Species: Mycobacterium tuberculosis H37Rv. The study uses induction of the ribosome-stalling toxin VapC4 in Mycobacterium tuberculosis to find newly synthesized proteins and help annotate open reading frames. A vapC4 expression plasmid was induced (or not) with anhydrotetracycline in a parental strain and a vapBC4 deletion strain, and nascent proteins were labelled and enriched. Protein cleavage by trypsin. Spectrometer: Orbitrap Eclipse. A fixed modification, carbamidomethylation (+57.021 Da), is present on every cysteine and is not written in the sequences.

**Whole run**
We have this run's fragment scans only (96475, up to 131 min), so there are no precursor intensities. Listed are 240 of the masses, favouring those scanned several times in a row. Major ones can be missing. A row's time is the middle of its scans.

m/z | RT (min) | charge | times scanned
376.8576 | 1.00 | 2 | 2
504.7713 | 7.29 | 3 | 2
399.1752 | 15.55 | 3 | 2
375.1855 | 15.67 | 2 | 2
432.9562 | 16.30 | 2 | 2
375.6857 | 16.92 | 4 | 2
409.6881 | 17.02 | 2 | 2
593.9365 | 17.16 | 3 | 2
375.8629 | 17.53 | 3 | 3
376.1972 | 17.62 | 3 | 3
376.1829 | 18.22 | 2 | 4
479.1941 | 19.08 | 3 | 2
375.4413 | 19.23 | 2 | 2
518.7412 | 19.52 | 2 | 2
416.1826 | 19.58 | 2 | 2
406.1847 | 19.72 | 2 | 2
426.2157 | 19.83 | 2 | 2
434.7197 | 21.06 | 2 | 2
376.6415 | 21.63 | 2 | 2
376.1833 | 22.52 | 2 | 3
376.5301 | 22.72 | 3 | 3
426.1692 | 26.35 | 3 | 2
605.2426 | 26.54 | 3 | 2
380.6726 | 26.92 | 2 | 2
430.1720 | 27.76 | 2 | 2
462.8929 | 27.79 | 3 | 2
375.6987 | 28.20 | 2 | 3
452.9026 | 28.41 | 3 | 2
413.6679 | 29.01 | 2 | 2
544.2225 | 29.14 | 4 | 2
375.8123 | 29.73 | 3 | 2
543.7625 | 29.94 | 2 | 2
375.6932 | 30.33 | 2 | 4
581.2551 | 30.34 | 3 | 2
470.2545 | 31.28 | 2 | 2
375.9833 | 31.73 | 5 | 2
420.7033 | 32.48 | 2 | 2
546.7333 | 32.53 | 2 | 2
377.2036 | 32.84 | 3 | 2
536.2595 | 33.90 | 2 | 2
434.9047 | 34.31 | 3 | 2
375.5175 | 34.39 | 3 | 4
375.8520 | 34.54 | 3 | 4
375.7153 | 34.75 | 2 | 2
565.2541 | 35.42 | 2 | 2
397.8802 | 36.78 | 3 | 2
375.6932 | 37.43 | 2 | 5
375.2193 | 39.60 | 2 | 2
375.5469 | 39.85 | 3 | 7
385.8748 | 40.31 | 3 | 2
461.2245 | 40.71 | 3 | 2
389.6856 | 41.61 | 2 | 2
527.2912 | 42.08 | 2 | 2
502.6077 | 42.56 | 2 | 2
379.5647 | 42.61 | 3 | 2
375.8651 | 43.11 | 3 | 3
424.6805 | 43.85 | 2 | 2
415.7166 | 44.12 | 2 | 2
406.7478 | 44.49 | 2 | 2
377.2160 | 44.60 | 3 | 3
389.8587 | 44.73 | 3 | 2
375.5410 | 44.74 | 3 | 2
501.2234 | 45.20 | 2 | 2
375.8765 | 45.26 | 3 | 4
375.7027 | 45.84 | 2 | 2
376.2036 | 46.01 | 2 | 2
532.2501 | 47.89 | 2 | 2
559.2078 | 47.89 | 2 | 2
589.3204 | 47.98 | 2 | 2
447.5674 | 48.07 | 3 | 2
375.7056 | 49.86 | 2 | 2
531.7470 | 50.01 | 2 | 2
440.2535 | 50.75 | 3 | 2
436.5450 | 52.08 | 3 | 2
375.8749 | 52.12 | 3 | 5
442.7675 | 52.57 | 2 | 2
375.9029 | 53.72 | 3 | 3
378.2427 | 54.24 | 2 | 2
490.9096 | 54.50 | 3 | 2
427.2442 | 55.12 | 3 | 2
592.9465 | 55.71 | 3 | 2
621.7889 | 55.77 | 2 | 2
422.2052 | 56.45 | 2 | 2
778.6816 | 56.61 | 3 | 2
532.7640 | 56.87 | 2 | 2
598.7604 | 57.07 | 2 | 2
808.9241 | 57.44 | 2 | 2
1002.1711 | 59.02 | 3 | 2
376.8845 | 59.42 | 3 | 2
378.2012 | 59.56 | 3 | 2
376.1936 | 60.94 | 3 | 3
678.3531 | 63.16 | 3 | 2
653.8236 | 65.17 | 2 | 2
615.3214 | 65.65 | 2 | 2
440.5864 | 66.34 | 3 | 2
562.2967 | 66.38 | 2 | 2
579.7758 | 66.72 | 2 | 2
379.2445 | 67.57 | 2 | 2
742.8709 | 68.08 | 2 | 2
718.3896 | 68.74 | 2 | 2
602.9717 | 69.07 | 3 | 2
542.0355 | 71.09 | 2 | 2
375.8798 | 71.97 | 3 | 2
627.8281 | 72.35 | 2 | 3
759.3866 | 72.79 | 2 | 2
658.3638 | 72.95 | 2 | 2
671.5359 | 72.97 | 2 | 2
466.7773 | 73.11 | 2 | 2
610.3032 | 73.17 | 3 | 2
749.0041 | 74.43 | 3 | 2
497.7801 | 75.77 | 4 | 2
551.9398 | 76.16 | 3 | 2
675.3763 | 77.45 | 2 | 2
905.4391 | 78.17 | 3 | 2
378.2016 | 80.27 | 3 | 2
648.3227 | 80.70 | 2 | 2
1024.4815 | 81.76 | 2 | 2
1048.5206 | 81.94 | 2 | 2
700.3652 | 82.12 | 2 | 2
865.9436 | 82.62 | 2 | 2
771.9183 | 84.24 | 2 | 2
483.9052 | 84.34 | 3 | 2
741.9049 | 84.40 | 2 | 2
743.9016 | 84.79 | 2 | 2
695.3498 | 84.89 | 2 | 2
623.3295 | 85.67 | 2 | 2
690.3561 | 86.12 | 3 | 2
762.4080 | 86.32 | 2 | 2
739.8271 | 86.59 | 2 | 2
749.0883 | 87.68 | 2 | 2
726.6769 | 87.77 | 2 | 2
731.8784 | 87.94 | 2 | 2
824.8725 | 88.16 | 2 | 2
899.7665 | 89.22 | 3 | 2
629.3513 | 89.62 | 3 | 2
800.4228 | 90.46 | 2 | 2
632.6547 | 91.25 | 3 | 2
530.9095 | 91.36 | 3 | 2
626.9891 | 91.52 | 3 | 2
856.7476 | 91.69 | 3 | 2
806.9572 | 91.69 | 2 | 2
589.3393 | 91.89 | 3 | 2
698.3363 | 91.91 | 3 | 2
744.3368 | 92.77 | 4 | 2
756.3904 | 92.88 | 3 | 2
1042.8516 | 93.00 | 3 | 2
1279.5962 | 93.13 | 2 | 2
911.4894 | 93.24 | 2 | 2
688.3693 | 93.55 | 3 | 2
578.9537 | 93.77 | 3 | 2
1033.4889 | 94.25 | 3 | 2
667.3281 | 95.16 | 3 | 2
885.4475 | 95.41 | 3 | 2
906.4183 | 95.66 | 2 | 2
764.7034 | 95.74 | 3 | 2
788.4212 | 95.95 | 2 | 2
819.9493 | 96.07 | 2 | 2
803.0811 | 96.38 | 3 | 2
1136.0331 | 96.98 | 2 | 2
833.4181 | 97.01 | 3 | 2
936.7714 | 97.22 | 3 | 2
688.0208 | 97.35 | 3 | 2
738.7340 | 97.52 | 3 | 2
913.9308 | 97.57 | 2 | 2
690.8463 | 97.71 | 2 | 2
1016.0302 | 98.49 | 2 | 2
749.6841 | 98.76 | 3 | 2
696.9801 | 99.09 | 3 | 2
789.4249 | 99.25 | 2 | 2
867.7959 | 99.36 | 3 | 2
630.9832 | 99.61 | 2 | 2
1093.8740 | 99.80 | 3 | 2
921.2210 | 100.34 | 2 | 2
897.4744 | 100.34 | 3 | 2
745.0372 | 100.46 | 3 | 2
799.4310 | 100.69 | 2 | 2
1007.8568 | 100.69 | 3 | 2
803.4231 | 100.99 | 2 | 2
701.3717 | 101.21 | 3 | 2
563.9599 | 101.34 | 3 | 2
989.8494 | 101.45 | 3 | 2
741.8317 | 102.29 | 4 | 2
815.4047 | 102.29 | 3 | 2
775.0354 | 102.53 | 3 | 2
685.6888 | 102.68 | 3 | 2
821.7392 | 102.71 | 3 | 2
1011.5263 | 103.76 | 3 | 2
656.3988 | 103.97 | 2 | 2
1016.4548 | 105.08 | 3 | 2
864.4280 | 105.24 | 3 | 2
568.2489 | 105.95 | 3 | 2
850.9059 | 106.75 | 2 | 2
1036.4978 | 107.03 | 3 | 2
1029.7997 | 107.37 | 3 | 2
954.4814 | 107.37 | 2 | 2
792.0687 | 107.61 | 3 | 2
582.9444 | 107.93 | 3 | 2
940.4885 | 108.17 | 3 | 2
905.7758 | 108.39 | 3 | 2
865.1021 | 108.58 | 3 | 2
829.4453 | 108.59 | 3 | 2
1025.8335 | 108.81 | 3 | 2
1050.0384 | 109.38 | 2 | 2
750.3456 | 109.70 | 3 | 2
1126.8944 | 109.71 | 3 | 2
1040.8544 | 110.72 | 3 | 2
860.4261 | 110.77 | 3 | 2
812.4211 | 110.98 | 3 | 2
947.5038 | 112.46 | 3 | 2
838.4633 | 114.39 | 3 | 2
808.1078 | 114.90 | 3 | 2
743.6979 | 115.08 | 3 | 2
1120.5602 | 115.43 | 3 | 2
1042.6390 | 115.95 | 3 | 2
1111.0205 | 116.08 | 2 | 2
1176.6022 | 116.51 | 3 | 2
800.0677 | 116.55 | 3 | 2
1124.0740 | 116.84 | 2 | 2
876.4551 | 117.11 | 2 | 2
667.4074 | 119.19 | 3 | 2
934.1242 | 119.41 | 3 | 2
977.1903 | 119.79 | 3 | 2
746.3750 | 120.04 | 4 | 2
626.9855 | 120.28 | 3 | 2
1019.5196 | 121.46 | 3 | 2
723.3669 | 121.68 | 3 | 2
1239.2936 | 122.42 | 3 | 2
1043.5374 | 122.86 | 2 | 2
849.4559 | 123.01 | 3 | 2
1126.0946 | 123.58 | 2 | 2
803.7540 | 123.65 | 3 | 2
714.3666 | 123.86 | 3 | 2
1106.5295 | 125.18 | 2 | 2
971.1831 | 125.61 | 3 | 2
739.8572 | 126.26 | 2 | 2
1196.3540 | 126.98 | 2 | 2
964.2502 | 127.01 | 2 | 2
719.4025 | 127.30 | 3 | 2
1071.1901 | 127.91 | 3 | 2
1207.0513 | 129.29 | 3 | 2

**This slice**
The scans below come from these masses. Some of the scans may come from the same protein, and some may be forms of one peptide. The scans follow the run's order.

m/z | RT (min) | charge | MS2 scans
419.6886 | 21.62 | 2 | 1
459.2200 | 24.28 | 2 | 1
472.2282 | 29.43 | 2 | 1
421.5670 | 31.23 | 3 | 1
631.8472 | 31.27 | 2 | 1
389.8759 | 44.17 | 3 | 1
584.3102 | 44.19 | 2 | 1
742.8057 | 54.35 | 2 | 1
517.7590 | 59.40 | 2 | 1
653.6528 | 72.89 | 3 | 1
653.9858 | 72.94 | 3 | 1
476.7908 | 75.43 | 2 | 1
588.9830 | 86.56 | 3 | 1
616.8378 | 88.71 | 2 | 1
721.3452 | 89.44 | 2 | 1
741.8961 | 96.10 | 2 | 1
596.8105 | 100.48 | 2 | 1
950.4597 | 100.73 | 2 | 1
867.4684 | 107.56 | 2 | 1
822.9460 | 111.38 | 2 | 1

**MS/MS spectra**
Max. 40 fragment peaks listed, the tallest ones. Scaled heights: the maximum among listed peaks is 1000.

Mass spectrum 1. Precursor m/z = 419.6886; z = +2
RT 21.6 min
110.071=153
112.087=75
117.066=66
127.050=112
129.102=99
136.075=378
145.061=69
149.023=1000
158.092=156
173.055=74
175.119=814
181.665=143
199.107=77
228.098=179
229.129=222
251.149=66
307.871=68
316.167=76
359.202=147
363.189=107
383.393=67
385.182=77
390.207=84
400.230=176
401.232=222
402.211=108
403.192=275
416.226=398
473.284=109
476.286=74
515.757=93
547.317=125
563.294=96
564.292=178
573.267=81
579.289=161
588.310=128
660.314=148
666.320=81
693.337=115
Match: DGSYGPSR (99%)
Protein: Enoyl-CoA hydratase EchA19 (echA19, O53561)
Assignments:
112.087  R-NH3 immonium
136.075  Y immonium
145.061  a2
158.092  y1-NH3
173.055  b2
175.119  y1
359.202  y3
416.226  y4
579.289  y5
666.320  y6

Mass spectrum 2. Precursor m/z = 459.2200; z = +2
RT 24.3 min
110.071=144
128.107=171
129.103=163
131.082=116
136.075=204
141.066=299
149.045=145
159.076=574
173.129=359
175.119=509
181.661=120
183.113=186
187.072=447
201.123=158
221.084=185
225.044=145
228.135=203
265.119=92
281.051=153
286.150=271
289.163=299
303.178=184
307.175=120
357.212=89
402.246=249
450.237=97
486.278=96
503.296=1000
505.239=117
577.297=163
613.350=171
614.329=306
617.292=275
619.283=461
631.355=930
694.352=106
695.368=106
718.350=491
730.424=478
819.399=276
Match: unidentified

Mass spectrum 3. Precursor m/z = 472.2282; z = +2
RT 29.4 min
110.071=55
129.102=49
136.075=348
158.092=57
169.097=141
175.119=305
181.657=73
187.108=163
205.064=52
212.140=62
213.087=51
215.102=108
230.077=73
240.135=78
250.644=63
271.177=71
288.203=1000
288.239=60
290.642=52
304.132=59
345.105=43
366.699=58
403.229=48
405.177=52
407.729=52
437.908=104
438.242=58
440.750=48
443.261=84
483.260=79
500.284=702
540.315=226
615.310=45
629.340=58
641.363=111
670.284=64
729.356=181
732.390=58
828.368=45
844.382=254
Match: VDNDPDIR (99%)
Protein: Enoyl-CoA hydratase EchA19 (echA19, O53561)
Assignments:
158.092  y1-NH3
175.119  y1
187.108  a2
213.087  internal-DP
215.102  b2
230.077  internal-DN
250.644  y4++
271.177  y2-NH3
288.203  y2
345.105  internal-DND
403.229  y3
483.260  y4-NH3
500.284  y4
615.310  y5
729.356  y6
844.382  y7
Another precursor seems to contribute: M(ox)GVTPPQAK (2+, m/z 472.75): b2 205.064, b3 304.132, y4 443.261, y5 540.315, y6 641.363

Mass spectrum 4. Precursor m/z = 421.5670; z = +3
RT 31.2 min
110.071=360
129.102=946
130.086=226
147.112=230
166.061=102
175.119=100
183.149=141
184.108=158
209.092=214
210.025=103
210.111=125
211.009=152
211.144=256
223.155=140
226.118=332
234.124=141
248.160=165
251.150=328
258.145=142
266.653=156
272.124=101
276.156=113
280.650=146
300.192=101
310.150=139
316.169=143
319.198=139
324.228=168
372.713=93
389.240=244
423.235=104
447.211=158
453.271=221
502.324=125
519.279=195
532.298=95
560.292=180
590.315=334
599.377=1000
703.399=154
Match: LHATHLAAEATK (99%)
Protein: Putative diacyglycerol O-acyltransferase Rv3087 (Rv3087, P9WKB1)
Assignments:
110.071  H immonium
129.102  y1-H2O
130.086  y1-NH3
147.112  y1
223.155  a2
248.160  y2
251.150  b2
272.124  internal-AAE
280.650  b5++
310.150  internal-HAT
319.198  y3
372.713  b7++
423.235  b4
447.211  internal-HATH
519.279  y5
532.298  a5
560.292  b5
590.315  y6
703.399  y7

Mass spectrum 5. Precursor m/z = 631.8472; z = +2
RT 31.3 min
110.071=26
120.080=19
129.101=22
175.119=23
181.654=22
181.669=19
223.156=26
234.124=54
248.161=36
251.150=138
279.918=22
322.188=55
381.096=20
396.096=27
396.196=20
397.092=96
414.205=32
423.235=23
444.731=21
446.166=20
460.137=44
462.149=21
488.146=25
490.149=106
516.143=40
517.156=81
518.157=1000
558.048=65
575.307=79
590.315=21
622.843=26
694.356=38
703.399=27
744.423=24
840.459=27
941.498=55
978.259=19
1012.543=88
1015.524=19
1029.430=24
The same neutral mass as scan 4, at another charge and at about the same time. Recurring here: that scan's b2, b4, y2, y6 and y7.
Match: LHATHLAAEATK (99%)
Protein: Putative diacyglycerol O-acyltransferase Rv3087 (Rv3087, P9WKB1)
Assignments:
110.071  H immonium
129.101  y1-H2O
223.156  a2
248.161  y2
251.150  b2
322.188  b3
423.235  b4
575.307  y11++
590.315  y6
622.843  precursor-H2O++
703.399  y7
840.459  y8
941.498  y9
1012.543  y10
1015.524  b10

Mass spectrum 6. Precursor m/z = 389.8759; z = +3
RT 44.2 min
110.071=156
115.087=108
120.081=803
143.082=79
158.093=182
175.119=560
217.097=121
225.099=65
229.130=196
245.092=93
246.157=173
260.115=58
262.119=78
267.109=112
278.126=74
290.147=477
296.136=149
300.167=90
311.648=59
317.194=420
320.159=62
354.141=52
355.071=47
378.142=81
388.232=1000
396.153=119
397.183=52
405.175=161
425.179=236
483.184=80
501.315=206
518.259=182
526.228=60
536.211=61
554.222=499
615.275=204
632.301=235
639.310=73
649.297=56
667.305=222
Match: ASHEELLAAAR (99%)
Protein: Putative diacyglycerol O-acyltransferase Rv3087 (Rv3087, P9WKB1)
Assignments:
110.071  H immonium
115.087  internal-AA-CO
143.082  internal-AA
158.093  y1-NH3
175.119  y1
225.099  internal-SH
229.130  y2-NH3
246.157  y2
267.109  internal-HE
278.126  b3-H2O
296.136  b3
300.167  y3-NH3
317.194  y3
354.141  internal-SHE
378.142  internal-HEE-H2O
388.232  y4
396.153  internal-HEE
397.183  a4
425.179  b4
483.184  internal-SHEE
501.315  y5
526.228  a5
536.211  b5-H2O
554.222  b5
639.310  a6
649.297  b6-H2O
667.305  b6

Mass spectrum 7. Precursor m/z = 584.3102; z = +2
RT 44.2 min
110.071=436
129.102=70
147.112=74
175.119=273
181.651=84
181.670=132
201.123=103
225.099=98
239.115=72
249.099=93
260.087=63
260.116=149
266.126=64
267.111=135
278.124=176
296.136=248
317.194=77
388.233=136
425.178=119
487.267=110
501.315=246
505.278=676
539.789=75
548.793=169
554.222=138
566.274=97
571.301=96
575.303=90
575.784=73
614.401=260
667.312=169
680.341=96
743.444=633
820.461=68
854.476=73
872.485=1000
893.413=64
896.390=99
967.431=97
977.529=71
Same neutral mass as scan 6, at another charge and at about the same time. Recurring here: scan 6's b3, b4, b5, b6, y1, y3, y4 and y5.
Match: ASHEELLAAAR (99%)
Protein: Putative diacyglycerol O-acyltransferase Rv3087 (Rv3087, P9WKB1)
Assignments:
110.071  H immonium
175.119  y1
225.099  internal-SH
239.115  internal-HE-CO
249.099  internal-HE-H2O
267.111  internal-HE
278.124  b3-H2O
296.136  b3
317.194  y3
388.233  y4
425.178  b4
501.315  y5
505.278  y9++
539.789  y10-H2O++
548.793  y10++
554.222  b5
575.303  precursor-H2O++
614.401  y6
667.312  b6
743.444  y7
854.476  y8-H2O
872.485  y8

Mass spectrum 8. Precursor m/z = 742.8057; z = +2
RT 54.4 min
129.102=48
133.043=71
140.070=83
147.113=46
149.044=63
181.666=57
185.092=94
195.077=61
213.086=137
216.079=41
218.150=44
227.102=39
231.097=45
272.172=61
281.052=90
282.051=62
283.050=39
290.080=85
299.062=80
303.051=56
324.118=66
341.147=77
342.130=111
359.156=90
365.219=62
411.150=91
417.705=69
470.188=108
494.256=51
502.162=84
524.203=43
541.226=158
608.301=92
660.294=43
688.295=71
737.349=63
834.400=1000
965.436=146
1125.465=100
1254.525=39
Match: ETECMPENEAFK (99%)
Protein: Enoyl-CoA hydratase EchA19 (echA19, O53561)
Assignments:
129.102  y1-H2O
133.043  C(cam) immonium
147.113  y1
213.086  b2-H2O
227.102  internal-PE
231.097  b2
290.080  internal-EC
341.147  internal-PEN
342.130  b3-H2O
365.219  y3
417.705  y7++
470.188  internal-PENE
494.256  y4
502.162  b4-H2O
541.226  internal-PENEA
608.301  y5
688.295  internal-PENEAF
737.349  y6
834.400  y7
965.436  y8
1125.465  y9
1254.525  y10

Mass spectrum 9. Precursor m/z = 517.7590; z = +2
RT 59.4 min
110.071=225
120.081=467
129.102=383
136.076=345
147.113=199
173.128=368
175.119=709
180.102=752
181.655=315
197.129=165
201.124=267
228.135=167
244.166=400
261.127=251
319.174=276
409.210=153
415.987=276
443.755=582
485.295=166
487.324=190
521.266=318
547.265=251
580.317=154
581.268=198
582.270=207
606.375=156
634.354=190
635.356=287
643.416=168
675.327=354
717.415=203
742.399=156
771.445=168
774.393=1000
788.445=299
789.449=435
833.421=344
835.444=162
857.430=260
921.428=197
Match: IM(ox)VQAWDR (99%)
Protein: Enoyl-CoA hydratase EchA19 (echA19, O53561)
Assignments:
175.119  y1
197.129  b2-CH4SO
261.127  b2
547.265  y4
675.327  y5
774.393  y6
857.430  y7-CH4SO
921.428  y7

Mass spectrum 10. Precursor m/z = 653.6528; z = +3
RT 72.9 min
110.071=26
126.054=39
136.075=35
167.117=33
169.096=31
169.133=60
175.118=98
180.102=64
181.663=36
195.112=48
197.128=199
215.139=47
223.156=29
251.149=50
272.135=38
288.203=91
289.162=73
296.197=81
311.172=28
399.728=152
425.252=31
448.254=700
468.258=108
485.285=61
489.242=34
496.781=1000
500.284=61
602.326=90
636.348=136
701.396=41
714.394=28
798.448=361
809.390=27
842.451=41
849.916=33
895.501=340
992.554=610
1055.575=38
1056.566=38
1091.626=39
Match: IM(ox)VQAWDRVDNDPDIR (35%)
Protein: Enoyl-CoA hydratase EchA19 (echA19, O53561), if the peptide is right
Assignments:
175.118  y1
197.128  b2-CH4SO
288.203  y2
296.197  b3-CH4SO
500.284  y4
849.916  y14++
Another precursor seems to contribute: LTVPPPVIAENR (2+, m/z 653.38): b2 215.139, y2 289.162, y4 489.242, y5 602.326, y6 701.396, y7 798.448, y8 895.501, y9 992.554, y10 1091.626

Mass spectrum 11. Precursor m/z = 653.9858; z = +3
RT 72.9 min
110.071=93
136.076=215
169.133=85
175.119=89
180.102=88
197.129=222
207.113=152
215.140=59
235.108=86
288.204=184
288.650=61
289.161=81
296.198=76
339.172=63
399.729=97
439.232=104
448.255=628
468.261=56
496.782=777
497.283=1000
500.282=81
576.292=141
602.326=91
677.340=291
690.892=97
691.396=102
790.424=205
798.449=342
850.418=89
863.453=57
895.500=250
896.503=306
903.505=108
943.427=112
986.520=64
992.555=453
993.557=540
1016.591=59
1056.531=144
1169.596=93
Match: IM(ox)VQAWDRVDNDPDIR via the M+1 peak (30%); alternatively IMVQAW(ox)DRVDNDPDIR via the M+1 peak (5%)
Protein: Enoyl-CoA hydratase EchA19 (echA19, O53561), if the peptide is right
Assignments (first sequence):
175.119  y1
197.129  b2-CH4SO
288.204  y2
296.198  b3-CH4SO
500.282  y4

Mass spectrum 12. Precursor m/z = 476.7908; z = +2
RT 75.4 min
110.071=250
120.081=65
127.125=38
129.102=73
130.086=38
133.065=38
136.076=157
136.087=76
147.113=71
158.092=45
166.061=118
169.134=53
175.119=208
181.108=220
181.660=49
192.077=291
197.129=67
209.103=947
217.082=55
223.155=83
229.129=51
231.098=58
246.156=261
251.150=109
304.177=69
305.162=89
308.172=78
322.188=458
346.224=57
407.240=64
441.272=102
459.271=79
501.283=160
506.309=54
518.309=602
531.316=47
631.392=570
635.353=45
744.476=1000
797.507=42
Match: AHLLPVFR (99%)
Protein: Putative diacyglycerol O-acyltransferase Rv3087 (Rv3087, P9WKB1)
Assignments:
110.071  H immonium
120.081  F immonium
158.092  y1-NH3
169.134  internal-PV-CO
175.119  y1
181.108  a2
197.129  internal-PV
209.103  b2
223.155  internal-HL-CO
251.150  internal-HL
304.177  b3-H2O
305.162  y2-NH3
322.188  b3
441.272  y7++
501.283  y4-NH3
518.309  y4
631.392  b6
744.476  y6
Another precursor seems to contribute: GIHVVEYTEAALK (3+, m/z 477.26): y1 147.113, b3 308.172, b4 407.240, b5 506.309, y5 531.316, b6 635.353

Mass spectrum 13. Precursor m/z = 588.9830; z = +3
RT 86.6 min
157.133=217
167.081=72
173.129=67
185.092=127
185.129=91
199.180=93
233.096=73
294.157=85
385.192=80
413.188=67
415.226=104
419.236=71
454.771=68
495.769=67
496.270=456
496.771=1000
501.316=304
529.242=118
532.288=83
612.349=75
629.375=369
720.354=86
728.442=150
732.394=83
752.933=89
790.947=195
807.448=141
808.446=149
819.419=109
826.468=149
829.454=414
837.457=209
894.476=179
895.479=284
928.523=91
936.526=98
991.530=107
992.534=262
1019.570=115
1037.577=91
Match: EMGLIGHVVPDGQALTK (90%)
Protein: Enoyl-CoA hydratase EchA19 (echA19, O53561)
Assignments:
233.096  a2
413.188  b4-H2O
415.226  y8++
720.354  b7-H2O
732.394  y7
752.933  y15++
819.419  b8-H2O
829.454  y8
928.523  y9
Another precursor seems to contribute: LAGLRPNDVTVQGVLGR (3+, m/z 589.01): b2 185.129, y5 501.316, y6 629.375, y7 728.442, b10 1037.577

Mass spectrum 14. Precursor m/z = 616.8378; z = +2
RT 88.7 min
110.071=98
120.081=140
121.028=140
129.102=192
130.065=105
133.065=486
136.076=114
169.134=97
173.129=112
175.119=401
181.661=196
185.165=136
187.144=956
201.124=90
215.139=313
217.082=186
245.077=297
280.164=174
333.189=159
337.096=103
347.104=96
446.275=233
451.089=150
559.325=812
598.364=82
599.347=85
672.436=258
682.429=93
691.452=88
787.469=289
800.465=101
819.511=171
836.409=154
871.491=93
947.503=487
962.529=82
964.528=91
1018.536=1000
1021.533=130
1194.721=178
Match: TLACDLLLTGR (99%)
Protein: Enoyl-CoA hydratase EchA19 (echA19, O53561)
Assignments:
175.119  y1
187.144  a2
215.139  b2
333.189  y3
347.104  internal-ACD
446.275  y4
672.436  y6
787.469  y7
947.503  y8
1018.536  y9

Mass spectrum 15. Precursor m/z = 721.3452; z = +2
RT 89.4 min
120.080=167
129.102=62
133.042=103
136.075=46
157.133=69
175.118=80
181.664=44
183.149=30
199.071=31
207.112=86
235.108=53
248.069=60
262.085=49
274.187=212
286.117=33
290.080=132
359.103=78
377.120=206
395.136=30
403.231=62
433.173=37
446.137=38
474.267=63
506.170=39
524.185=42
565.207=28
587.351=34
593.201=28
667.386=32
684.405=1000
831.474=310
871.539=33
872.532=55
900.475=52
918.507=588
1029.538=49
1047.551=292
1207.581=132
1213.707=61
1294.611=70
Match: FSCESFPLAEVR (99%)
Protein: Putative diacyglycerol O-acyltransferase Rv3087 (Rv3087, P9WKB1)
Assignments:
120.080  F immonium
133.042  C(cam) immonium
175.118  y1
207.112  a2
235.108  b2
248.069  internal-SC
262.085  internal-CE-CO
274.187  y2
290.080  internal-CE
395.136  b3
403.231  y3
474.267  y4
506.170  b4-H2O
524.185  b4
587.351  y5
593.201  b5-H2O
684.405  y6
831.474  y7
918.507  y8
1029.538  y9-H2O
1047.551  y9
1207.581  y10
1294.611  y11

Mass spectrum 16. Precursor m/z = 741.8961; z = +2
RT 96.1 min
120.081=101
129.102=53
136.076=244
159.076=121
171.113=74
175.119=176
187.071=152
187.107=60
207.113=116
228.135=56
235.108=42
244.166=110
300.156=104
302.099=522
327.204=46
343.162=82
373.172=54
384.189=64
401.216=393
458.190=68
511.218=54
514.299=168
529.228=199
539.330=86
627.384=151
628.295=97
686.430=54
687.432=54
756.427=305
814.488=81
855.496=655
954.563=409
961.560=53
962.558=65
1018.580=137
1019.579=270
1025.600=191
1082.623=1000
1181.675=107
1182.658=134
Match: DADVGAVVELLPER (99%)
Protein: Putative diacyglycerol O-acyltransferase Rv3087 (Rv3087, P9WKB1)
Assignments:
159.076  a2
171.113  internal-AV
175.119  y1
187.071  b2
228.135  internal-VGA
302.099  b3
327.204  internal-VGAV
343.162  internal-ADVG
384.189  y3-NH3
401.216  y3
458.190  b5
511.218  b6-H2O
514.299  y4
529.228  b6
627.384  y5
628.295  b7
756.427  y6
855.496  y7
954.563  y8
1025.600  y9
1082.623  y10

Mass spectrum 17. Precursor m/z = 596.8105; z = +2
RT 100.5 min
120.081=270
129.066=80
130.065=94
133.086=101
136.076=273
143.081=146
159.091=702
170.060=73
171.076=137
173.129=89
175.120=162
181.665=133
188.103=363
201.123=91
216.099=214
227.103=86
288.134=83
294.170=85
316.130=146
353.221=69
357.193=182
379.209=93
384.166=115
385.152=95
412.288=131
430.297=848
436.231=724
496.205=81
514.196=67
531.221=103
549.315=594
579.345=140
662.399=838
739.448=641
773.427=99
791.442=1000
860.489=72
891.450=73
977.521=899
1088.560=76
Match: NTWELLGGFR (99%)
Protein: Putative diacyglycerol O-acyltransferase Rv3087 (Rv3087, P9WKB1)
Assignments:
120.081  F immonium
159.091  W immonium
175.120  y1
188.103  a2
216.099  b2
288.134  internal-TW
316.130  internal-WE
379.209  y3
384.166  b3-H2O
385.152  b3-NH3
436.231  y4
514.196  b4-NH3
531.221  b4
549.315  y5
662.399  y6
773.427  y7-H2O
791.442  y7
977.521  y8

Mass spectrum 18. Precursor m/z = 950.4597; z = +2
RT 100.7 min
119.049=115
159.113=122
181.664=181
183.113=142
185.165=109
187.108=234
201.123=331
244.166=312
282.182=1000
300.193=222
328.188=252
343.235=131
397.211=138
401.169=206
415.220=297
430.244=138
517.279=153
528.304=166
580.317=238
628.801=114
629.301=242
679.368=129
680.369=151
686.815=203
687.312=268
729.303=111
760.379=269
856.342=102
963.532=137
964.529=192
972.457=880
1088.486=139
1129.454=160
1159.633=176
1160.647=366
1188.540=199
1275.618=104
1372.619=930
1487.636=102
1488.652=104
Match: ISVLDPSTDPDGWSWPK (99%)
Protein: Putative diacyglycerol O-acyltransferase Rv3087 (Rv3087, P9WKB1)
Assignments:
159.113  internal-SV-CO
183.113  b2-H2O
187.108  internal-SV
201.123  b2
244.166  y2
282.182  b3-H2O
300.193  b3
328.188  internal-VLD
401.169  internal-DPST
415.220  internal-SVLD
430.244  y3
517.279  y4
528.304  b5
686.815  y12++
687.312  y12++ M+1
729.303  internal-PDGWSW
760.379  y6
972.457  y8
1188.540  y10
1372.619  y12
1487.636  y13
1488.652  y13 M+1

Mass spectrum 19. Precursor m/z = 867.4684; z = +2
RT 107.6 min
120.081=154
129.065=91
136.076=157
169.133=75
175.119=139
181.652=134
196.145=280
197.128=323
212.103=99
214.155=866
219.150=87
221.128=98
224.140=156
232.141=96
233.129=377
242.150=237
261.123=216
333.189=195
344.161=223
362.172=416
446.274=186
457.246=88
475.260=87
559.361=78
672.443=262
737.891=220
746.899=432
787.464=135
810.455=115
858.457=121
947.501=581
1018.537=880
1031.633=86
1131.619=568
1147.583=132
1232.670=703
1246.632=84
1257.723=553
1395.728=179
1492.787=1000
Relative to scan 14, the neutral mass is about 501.26 Da heavier. The peaks in common include scan 14's y1, y3, y4, y6, y7, y8 and y9.
Match: QIPYTLACDLLLTGR (99%)
Protein: Enoyl-CoA hydratase EchA19 (echA19, O53561)
Assignments:
136.076  Y immonium
175.119  y1
214.155  a2
224.140  b2-H2O
232.141  y2
233.129  internal-PY-CO
242.150  b2
261.123  internal-PY
333.189  y3
344.161  internal-PYT-H2O
362.172  internal-PYT
446.274  y4
475.260  internal-IPYT
559.361  y5
672.443  y6
737.891  y13-H2O++
746.899  y13++
787.464  y7
858.457  precursor-H2O++
947.501  y8
1018.537  y9
1131.619  y10
1232.670  y11
1395.728  y12
1492.787  y13

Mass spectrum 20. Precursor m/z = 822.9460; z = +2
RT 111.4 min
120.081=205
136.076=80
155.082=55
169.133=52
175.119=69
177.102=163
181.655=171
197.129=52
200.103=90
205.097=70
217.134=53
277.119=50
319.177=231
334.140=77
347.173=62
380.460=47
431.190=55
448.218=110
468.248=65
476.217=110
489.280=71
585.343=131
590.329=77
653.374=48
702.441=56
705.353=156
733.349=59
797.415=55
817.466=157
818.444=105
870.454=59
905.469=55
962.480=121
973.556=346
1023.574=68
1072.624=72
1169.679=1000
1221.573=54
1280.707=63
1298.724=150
Match: AAGFEPVGVDLSELLK (90%)
Protein: N(G),N(G)-dimethylarginine dimethylaminohydrolase (Rv2323c, P71889)
Assignments:
120.081  F immonium
169.133  internal-PV-CO
177.102  internal-GF-CO
197.129  internal-PV
200.103  b3
205.097  internal-GF
277.119  internal-FE
319.177  a4
334.140  internal-GFE
347.173  b4
431.190  internal-GFEP
448.218  a5
468.248  internal-PVGVD
476.217  b5
585.343  y11++
702.441  y6
817.466  y7
973.556  y9
1072.624  y10
1169.679  y11
1280.707  y12-H2O
1298.724  y12
Another precursor seems to contribute: LGTLLTAMVTPFSGDGSLDTATAAR (3+, m/z 822.76): y1 175.119, y5 489.280, y6 590.329, y7 705.353, y9 905.469, y13 1221.573

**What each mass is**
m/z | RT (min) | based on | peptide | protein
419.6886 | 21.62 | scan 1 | DGSYGPSR | echA19
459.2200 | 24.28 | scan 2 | unknown | -
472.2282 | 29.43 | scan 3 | VDNDPDIR | echA19
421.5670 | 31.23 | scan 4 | LHATHLAAEATK | Rv3087
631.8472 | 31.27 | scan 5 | LHATHLAAEATK | Rv3087
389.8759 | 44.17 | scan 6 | ASHEELLAAAR | Rv3087
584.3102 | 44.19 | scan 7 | ASHEELLAAAR | Rv3087
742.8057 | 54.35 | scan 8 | ETECMPENEAFK | echA19
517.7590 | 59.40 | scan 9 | IM(ox)VQAWDR | echA19
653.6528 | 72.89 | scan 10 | IM(ox)VQAWDRVDNDPDIR (only a guess) | echA19, if the peptide is right
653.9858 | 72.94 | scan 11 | IM(ox)VQAWDRVDNDPDIR via the M+1 peak (only a guess) | echA19, if the peptide is right
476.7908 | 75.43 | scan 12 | AHLLPVFR | Rv3087
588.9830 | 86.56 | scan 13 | EMGLIGHVVPDGQALTK | echA19
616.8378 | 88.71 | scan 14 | TLACDLLLTGR | echA19
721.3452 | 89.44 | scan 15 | FSCESFPLAEVR | Rv3087
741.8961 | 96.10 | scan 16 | DADVGAVVELLPER | Rv3087
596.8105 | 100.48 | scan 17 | NTWELLGGFR | Rv3087
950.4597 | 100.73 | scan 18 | ISVLDPSTDPDGWSWPK | Rv3087
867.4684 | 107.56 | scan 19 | QIPYTLACDLLLTGR | echA19
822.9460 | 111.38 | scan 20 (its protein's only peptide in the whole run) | AAGFEPVGVDLSELLK | Rv2323c (rests on one peptide)

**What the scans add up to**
- Scans 1, 3, 8, 9, 13, 14 and 19: 7 peptides of Enoyl-CoA hydratase EchA19 (echA19, O53561). These scans cover residues 39-54, 85-92, 158-172, 181-197 and 222-233 of its 266 residues. Scans 10 and 11 may belong here too.
- Scans 4, 5, 6, 7, 12, 15, 16, 17 and 18: 7 peptides of Putative diacyglycerol O-acyltransferase Rv3087 (Rv3087, P9WKB1). These scans cover residues 26-42, 51-58, 243-254, 330-341, 349-362 and 442-462 of its 472 residues.